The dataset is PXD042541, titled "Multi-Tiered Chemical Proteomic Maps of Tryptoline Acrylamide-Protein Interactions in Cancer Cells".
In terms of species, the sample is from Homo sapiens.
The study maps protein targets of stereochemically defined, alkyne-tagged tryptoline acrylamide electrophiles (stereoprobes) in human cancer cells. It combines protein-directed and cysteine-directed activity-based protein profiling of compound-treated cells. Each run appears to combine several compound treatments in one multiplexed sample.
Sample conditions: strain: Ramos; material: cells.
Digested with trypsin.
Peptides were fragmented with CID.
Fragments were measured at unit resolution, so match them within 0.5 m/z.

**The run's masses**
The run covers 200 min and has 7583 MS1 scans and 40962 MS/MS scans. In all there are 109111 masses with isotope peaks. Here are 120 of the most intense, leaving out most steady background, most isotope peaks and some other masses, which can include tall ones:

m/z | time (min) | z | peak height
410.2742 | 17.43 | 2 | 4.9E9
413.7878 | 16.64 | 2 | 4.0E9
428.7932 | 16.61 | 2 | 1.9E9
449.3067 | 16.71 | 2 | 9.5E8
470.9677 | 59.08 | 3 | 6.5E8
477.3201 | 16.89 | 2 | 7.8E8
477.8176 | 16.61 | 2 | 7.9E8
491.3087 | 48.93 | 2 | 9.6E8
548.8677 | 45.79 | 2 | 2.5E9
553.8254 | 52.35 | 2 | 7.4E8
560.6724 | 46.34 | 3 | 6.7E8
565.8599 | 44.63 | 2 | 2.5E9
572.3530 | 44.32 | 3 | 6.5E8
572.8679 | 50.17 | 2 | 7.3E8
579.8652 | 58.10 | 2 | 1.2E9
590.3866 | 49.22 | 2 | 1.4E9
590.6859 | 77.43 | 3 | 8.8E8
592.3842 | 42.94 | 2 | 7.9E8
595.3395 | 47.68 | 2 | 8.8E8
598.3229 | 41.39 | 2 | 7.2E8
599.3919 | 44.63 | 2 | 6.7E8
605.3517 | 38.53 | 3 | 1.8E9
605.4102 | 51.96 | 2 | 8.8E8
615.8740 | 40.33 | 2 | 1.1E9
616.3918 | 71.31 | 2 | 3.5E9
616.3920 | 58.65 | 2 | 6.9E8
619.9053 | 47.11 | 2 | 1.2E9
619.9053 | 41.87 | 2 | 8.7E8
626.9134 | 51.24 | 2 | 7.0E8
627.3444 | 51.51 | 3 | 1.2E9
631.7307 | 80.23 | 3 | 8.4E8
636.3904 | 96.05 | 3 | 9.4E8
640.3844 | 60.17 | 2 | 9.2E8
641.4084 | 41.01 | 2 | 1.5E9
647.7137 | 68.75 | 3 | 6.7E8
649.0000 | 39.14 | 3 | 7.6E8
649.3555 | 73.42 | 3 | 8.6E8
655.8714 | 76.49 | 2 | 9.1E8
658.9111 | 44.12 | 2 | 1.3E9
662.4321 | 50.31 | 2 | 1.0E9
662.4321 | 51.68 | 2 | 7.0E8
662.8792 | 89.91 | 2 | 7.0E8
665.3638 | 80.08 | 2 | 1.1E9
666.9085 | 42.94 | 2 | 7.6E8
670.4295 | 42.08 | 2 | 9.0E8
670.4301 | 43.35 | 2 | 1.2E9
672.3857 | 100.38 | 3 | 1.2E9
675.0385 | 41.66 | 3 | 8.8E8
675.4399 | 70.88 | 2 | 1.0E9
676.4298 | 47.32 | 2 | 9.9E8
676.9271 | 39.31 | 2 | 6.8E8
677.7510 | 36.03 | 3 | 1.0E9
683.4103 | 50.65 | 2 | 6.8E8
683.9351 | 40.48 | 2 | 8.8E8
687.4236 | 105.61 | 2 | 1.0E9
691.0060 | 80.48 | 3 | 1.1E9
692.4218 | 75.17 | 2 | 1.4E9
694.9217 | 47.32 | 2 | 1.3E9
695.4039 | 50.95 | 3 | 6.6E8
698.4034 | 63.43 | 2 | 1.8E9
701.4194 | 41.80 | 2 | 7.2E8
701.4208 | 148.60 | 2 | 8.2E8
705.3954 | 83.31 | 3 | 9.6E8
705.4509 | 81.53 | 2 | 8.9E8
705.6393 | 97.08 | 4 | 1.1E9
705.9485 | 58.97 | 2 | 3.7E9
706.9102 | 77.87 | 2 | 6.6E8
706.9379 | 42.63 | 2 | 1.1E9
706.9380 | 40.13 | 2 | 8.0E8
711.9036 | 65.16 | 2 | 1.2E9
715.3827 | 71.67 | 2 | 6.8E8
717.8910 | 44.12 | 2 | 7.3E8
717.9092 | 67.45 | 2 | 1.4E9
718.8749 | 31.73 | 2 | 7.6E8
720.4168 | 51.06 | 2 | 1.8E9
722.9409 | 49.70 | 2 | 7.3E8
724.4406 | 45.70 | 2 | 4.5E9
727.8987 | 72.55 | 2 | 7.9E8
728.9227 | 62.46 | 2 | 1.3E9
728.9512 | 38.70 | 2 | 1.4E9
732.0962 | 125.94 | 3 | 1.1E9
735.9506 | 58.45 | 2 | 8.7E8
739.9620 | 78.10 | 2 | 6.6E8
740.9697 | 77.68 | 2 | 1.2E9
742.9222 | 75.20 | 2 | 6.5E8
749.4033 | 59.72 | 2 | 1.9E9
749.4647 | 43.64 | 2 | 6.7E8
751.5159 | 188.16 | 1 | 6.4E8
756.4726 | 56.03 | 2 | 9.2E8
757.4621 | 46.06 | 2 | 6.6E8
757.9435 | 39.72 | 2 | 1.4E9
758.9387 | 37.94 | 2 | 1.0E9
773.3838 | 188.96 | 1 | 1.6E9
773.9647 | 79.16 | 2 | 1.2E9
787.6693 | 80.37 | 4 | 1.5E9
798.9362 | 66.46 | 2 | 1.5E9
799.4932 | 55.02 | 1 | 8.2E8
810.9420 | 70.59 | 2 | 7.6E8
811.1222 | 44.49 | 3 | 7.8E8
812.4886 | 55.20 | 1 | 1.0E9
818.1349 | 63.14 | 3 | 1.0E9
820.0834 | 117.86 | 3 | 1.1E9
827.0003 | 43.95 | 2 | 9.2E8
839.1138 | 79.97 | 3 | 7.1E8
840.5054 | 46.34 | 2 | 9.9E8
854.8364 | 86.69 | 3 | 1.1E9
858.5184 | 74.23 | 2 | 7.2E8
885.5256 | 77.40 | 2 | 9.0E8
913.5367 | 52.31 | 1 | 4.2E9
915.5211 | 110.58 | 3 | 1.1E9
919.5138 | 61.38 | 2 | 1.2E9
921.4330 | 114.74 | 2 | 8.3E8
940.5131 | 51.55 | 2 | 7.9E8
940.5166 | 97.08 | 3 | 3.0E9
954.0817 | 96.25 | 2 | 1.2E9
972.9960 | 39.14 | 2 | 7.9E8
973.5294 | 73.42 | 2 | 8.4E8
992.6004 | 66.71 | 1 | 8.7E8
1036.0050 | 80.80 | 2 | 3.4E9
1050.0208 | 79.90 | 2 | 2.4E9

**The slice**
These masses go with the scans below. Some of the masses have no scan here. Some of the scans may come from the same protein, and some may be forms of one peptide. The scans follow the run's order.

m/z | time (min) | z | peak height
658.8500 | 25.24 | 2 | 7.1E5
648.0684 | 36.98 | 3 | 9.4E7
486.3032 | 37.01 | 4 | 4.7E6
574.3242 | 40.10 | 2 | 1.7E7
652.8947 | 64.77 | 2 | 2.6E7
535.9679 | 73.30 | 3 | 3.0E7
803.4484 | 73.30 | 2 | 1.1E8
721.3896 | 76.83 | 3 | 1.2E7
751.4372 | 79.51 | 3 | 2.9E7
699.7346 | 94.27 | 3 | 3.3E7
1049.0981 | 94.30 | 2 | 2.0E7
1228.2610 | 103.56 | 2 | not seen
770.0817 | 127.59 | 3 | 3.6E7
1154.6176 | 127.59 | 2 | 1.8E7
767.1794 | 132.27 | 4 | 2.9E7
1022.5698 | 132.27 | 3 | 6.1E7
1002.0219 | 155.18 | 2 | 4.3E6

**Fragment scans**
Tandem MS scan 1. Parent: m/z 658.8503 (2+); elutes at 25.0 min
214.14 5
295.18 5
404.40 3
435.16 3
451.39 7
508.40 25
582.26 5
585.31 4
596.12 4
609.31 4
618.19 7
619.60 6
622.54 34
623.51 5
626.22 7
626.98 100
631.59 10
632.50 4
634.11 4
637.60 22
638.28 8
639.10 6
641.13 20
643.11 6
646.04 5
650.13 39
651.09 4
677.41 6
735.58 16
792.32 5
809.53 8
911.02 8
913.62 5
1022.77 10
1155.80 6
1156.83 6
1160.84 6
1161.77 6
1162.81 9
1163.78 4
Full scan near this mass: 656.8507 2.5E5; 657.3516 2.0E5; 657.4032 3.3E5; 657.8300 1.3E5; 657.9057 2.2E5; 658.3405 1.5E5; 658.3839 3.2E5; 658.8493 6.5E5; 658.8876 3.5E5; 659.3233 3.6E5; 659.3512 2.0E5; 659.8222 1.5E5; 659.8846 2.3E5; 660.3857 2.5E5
Identified fragments:
| m/z | ion |
|---|---|
| 650.13 | precursor-H2O(2+) |
| 622.54 | y3 |
| 508.40 | y2 |
| 735.58 | y4 |
| 1022.77 | y7 |
| 809.53 | b7 |
| 451.39 | y1 |
| 677.41 | b6-H2O |
| 623.51 | y3+i |
| 295.18 | b2 |
| 582.26 | b5 |
Best candidate: FM(ox)GTELNGK(tmtpro)
Confidence in the match: 0.99
Could also be: -
From: D-3-phosphoglycerate dehydrogenase (PHGDH, O43175)

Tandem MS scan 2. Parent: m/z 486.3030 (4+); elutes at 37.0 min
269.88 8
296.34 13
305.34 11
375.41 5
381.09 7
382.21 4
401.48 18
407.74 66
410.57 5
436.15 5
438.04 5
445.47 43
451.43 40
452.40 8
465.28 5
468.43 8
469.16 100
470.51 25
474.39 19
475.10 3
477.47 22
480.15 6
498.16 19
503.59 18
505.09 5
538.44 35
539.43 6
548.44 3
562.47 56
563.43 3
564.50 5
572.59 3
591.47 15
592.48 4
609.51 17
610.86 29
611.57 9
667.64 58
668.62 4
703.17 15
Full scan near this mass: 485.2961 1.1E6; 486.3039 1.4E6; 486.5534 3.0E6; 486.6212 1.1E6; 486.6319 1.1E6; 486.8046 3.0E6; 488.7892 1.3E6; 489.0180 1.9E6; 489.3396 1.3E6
Identified fragments:
| m/z | ion |
|---|---|
| 667.64 | b7(2+) |
| 562.47 | b5(2+) |
| 451.43 | y1 |
| 538.44 | y2 |
| 610.86 | b6(2+) |
| 503.59 | y7(2+) |
| 401.48 | y5-H2O(2+) |
| 609.51 | y3 |
| 591.47 | y3-H2O |
| 703.17 | b8(2+) |
| 305.34 | y3(2+) |
| 269.88 | y2(2+) |
| 452.40 | y1+i |
| 539.43 | y2+i |
| 410.57 | y5(2+) |
Best candidate: (tmtpro)-K(tmtpro)EAADPLASK(tmtpro)
Confidence in the match: 0.99
Could also be: -
From: Coatomer subunit beta (COPB1, P53618)

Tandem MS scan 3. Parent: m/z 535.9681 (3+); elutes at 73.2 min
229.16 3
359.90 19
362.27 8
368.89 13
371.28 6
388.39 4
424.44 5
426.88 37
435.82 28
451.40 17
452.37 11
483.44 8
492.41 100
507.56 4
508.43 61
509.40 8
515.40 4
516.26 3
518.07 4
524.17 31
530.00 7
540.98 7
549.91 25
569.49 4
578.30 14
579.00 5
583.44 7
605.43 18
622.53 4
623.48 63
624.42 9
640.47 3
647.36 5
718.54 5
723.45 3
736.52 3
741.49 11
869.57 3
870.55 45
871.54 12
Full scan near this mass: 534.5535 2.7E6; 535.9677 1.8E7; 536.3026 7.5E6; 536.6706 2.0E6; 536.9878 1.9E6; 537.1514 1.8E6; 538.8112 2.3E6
Identified fragments:
| m/z | ion |
|---|---|
| 492.41 | b6(2+) |
| 623.48 | y3 |
| 508.43 | y2 |
| 870.55 | b5 |
| 426.88 | b5-H2O(2+) |
| 435.82 | b5(2+) |
| 549.91 | b7(2+) |
| 605.43 | y3-H2O |
| 451.40 | y1 |
| 578.30 | b8(2+) or y8(2+) |
| 368.89 | y4(2+) |
| 871.54 | b5+i |
| 741.49 | b4 |
| 624.42 | y3+i |
| 509.40 | y2+i |
| 362.27 | b4-H2O(2+) |
| 483.44 | b6-H2O(2+) |
| 540.98 | b7-H2O(2+) |
| 583.44 | b2 |
| 371.28 | b4(2+) |
| 736.52 | y4 |
| 723.45 | b4-H2O |
| 640.47 | b3 |
Best candidate: (tmtpro)-FMGTELN(deam)GK(tmtpro)
Confidence in the match: 0.99
Could also be: -
From: D-3-phosphoglycerate dehydrogenase (PHGDH, O43175)

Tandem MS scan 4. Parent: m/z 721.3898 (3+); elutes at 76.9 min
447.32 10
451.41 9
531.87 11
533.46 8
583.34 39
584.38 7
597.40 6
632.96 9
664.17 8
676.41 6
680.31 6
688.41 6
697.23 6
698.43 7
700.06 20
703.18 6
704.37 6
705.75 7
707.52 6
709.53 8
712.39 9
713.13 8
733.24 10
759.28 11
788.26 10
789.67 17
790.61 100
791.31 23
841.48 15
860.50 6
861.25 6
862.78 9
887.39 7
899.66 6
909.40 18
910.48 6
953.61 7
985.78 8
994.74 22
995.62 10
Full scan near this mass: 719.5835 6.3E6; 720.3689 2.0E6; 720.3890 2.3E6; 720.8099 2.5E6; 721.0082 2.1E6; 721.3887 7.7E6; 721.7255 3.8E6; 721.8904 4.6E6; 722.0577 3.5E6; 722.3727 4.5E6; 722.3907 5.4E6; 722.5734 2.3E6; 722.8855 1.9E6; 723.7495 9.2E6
Identified fragments:
| m/z | ion |
|---|---|
| 790.61 | b9(2+) |
| 583.34 | y4 |
| 994.74 | b12(2+) |
| 531.87 | b4(2+) |
| 733.24 | b8(2+) |
| 632.96 | b6(2+) |
| 713.13 | y12(2+) |
| 709.53 | a1 |
| 664.17 | y11(2+) |
| 584.38 | y4+i |
| 680.31 | y5-H2O |
| 676.41 | b7(2+) |
Best candidate: (tmtpro)-K(tmtpro)VLISDSLDPC(triox)C(cam)R
Confidence in the match: 0.85
Could also be: -
From: D-3-phosphoglycerate dehydrogenase (PHGDH, O43175)

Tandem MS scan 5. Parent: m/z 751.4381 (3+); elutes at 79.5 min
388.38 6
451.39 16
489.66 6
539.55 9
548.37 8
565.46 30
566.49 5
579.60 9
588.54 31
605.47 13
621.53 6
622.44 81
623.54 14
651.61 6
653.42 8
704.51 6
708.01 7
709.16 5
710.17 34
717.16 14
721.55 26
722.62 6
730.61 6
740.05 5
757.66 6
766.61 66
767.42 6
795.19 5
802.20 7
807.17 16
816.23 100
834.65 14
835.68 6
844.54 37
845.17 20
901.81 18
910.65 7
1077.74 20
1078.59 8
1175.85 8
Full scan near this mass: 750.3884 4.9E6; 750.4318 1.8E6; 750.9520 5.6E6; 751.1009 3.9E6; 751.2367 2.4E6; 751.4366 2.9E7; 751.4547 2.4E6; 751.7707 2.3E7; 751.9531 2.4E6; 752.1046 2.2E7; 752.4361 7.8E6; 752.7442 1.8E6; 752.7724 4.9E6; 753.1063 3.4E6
Identified fragments:
| m/z | ion |
|---|---|
| 816.23 | b12(2+) |
| 622.44 | y3 |
| 766.61 | b11(2+) |
| 844.54 | b13(2+) |
| 710.17 | b10(2+) |
| 588.54 | y8(2+) |
| 565.46 | y2 |
| 721.55 | y4 |
| 901.81 | b14(2+) |
| 451.39 | y1 |
| 807.17 | b12-H2O(2+) |
| 834.65 | y5 |
| 623.54 | y3+i |
| 605.47 | y3-NH3 |
| 539.55 | b7(2+) |
| 653.42 | b9(2+) |
| 1175.85 | y8 |
| 548.37 | y2-NH3 |
| 835.68 | y5+i |
| 704.51 | y4-NH3 |
| 757.66 | b11-H2O(2+) |
| 730.61 | b4-H2O |
| 722.62 | y4+i |
| 566.49 | y2+i |
Best candidate: VK(tmtpro)DTDDVPMILVGNK(tmtpro)
Confidence in the match: 0.99
Could also be: -
From: Ras-related protein Rap-1b (RAP1B, P61224) (or a close relative)

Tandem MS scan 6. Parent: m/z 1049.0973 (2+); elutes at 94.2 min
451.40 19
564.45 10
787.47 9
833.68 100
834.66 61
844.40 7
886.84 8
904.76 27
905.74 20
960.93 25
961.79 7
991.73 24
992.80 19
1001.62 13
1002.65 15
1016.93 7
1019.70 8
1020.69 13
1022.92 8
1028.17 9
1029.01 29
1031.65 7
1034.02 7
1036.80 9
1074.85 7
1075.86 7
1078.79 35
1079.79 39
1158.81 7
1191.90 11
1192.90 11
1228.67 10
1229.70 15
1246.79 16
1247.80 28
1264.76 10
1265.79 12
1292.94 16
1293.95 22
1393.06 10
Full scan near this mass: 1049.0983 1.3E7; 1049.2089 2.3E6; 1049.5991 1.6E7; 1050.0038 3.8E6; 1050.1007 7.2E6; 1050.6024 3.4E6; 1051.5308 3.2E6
Identified fragments:
| m/z | ion |
|---|---|
| 833.68 | y5 |
| 834.66 | y5+i |
| 1078.79 | y8 |
| 904.76 | y6 |
| 991.73 | y7 |
| 905.74 | y6+i |
| 992.80 | y7+i |
| 451.40 | y1 |
| 1292.94 | y10 |
| 1246.79 | b13-H2O |
| 1001.62 | b10-H2O |
| 1191.90 | y9 |
| 564.45 | y2 |
| 1264.76 | b13 |
| 787.47 | b8-H2O |
| 1019.70 | b10 |
Best candidate: YEAAGTLVTLSSAPTAIK(tmtpro)
Confidence in the match: 0.90
Could also be: -
From: Coatomer subunit beta (COPB1, P53618)

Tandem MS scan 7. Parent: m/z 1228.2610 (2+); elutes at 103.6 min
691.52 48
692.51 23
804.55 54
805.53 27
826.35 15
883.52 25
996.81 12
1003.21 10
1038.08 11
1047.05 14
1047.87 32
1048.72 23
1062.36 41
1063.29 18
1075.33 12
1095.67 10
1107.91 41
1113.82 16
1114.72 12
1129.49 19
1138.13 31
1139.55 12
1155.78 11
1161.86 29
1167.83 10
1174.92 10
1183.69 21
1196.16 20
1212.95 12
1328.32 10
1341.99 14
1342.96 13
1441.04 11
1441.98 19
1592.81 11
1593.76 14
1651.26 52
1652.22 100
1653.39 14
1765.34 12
Identified fragments:
| m/z | ion |
|---|---|
| 804.55 | b5 |
| 1651.26 | y9 |
| 691.52 | b4 |
| 805.53 | b5+i |
| 692.51 | b4+i |
| 1113.82 | b8 |
| 826.35 | y9(2+) |
| 1341.99 | y6 |
| 1342.96 | y6+i |
| 1212.95 | y5 |
| 996.81 | y3 |
| 1114.72 | b8+i |
| 1441.04 | y7 |
Best candidate: (tmtpro)-SLGEIPIVESEIK(tmtpro)K(tmtpro) with an M+1 precursor
Confidence in the match: 0.99
Could also be: -
From: Coatomer subunit beta (COPB1, P53618)

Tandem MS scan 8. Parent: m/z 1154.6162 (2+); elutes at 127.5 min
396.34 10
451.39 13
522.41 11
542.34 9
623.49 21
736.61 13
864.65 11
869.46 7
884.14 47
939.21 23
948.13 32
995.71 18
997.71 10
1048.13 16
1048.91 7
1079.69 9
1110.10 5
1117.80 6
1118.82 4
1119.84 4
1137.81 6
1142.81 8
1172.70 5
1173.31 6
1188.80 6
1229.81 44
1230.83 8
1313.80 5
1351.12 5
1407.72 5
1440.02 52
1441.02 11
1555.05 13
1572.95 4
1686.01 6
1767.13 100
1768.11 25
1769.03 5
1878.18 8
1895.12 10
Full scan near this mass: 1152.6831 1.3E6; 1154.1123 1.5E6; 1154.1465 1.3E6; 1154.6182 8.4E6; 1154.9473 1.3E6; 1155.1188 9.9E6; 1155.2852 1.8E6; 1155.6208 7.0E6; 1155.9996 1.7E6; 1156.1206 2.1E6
Identified fragments:
| m/z | ion |
|---|---|
| 1767.13 | y13 |
| 1440.02 | y10 |
| 884.14 | y13(2+) |
| 1229.81 | y8 |
| 948.13 | y14(2+) |
| 1768.11 | y13+i |
| 939.21 | y14-H2O(2+) |
| 623.49 | y3 |
| 995.71 | y6 |
| 1048.13 | y16(2+) |
| 451.39 | y1 |
| 736.61 | y4 |
| 1555.05 | y11 |
| 864.65 | y5 |
| 522.41 | y2 |
| 1441.02 | y10+i |
| 1895.12 | y14 |
| 396.34 | b4-H2O |
| 997.71 | y15(2+) |
| 1079.69 | b10 |
| 542.34 | b5 |
| 1878.18 | y14-NH3 |
| 1230.83 | y8+i |
| 1142.81 | y7 |
| 869.46 | b8 |
| 1686.01 | b15 |
| 1313.80 | b12 |
| 1572.95 | b14 |
Best candidate: NVTVQPDDPISFMQLTAK(tmtpro)
Confidence in the match: 0.99
Could also be: -
From: Coatomer subunit beta (COPB1, P53618)

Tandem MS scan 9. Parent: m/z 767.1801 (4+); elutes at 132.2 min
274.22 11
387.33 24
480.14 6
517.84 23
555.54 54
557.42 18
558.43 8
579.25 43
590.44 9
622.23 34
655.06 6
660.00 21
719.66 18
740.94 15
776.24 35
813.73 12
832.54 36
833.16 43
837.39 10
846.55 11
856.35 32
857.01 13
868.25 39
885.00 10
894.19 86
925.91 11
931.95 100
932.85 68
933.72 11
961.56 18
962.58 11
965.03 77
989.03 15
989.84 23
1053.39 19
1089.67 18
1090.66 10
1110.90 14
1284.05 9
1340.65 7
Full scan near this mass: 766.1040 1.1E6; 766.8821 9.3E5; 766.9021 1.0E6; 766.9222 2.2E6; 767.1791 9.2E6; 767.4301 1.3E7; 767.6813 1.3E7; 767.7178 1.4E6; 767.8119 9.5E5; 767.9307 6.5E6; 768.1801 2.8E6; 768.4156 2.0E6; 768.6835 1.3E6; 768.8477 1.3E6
Identified fragments:
| m/z | ion |
|---|---|
| 868.25 | b10(2+) |
| 832.54 | b9(2+) |
| 776.24 | b8(2+) |
| 387.33 | y3 |
| 1053.39 | b13(2+) |
| 961.56 | y8 |
| 557.42 | y5 |
| 1089.67 | y9 |
| 719.66 | b7(2+) |
| 989.03 | b12(2+) |
| 1110.90 | b14(2+) |
| 274.22 | y2 |
| 962.58 | y8+i |
| 846.55 | y7 |
| 1090.66 | y9+i |
| 590.44 | b5(2+) |
| 1284.05 | b17(2+) |
| 558.43 | y5+i |
| 1340.65 | b18(2+) |
| 655.06 | b6(2+) |
Best candidate: (tmtpro)-QNLSK(tmtpro)EELIAELQDC(cam)EGLIVR
Confidence in the match: 0.99
Could also be: -
From: D-3-phosphoglycerate dehydrogenase (PHGDH, O43175)

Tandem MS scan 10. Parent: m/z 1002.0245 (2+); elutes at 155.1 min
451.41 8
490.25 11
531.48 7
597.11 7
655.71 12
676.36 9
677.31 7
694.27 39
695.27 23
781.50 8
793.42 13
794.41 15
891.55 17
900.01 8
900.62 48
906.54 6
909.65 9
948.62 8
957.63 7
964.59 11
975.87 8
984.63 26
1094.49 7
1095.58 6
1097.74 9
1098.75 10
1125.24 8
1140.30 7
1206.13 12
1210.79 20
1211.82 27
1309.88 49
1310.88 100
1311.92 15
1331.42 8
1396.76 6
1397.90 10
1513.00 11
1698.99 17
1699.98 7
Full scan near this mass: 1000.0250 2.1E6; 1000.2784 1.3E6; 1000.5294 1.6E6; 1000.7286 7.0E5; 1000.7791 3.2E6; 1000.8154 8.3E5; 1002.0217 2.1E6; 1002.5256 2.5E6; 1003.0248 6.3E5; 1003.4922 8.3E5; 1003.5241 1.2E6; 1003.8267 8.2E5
Identified fragments:
| m/z | ion |
|---|---|
| 1309.88 | b9 |
| 694.27 | y6 |
| 695.27 | y6+i |
| 1210.79 | b8 |
| 891.55 | b5-H2O |
| 793.42 | y7 |
| 1097.74 | b7 |
| 676.36 | y6-H2O |
| 909.65 | b5 |
| 781.50 | b4 |
| 1094.49 | y10 |
| 531.48 | b2 |
| 906.54 | y8 |
| 1396.76 | b10 |
Best candidate: (tmtpro)-LLSYQTSLVSDGETW
Confidence in the match: 0.99
Could also be: -
From: D-3-phosphoglycerate dehydrogenase (PHGDH, O43175)

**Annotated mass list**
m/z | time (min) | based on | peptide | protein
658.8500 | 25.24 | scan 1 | FM(ox)GTELNGK(tmtpro) | PHGDH
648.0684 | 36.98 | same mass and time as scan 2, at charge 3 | (tmtpro)-K(tmtpro)EAADPLASK(tmtpro) | COPB1
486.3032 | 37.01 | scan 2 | (tmtpro)-K(tmtpro)EAADPLASK(tmtpro) | COPB1
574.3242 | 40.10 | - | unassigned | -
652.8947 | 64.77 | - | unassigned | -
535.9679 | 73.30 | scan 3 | (tmtpro)-FMGTELN(deam)GK(tmtpro) | PHGDH
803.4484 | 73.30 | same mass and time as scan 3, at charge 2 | (tmtpro)-FMGTELN(deam)GK(tmtpro) | PHGDH
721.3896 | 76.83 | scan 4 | (tmtpro)-K(tmtpro)VLISDSLDPC(triox)C(cam)R | PHGDH
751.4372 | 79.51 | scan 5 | VK(tmtpro)DTDDVPMILVGNK(tmtpro) | RAP1B (or a close relative)
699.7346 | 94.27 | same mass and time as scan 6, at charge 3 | YEAAGTLVTLSSAPTAIK(tmtpro) | COPB1
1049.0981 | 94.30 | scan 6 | YEAAGTLVTLSSAPTAIK(tmtpro) | COPB1
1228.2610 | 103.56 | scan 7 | (tmtpro)-SLGEIPIVESEIK(tmtpro)K(tmtpro) with an M+1 precursor | COPB1
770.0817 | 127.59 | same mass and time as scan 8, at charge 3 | NVTVQPDDPISFMQLTAK(tmtpro) | COPB1
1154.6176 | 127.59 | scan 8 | NVTVQPDDPISFMQLTAK(tmtpro) | COPB1
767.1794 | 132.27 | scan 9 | (tmtpro)-QNLSK(tmtpro)EELIAELQDC(cam)EGLIVR | PHGDH
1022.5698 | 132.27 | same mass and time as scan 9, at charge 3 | (tmtpro)-QNLSK(tmtpro)EELIAELQDC(cam)EGLIVR | PHGDH
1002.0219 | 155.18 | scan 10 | (tmtpro)-LLSYQTSLVSDGETW | PHGDH

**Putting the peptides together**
- Scans 1, 3, 4, 9 and 10: 4 peptides of D-3-phosphoglycerate dehydrogenase (PHGDH, O43175). These scans cover residues 8-20, 34-54, 138-146 and 492-506 of its 533 residues.
- Scans 2, 6, 7 and 8: 4 peptides of Coatomer subunit beta (COPB1, P53618). These scans cover residues 262-279, 482-495, 662-679 and 703-712 of its 953 residues.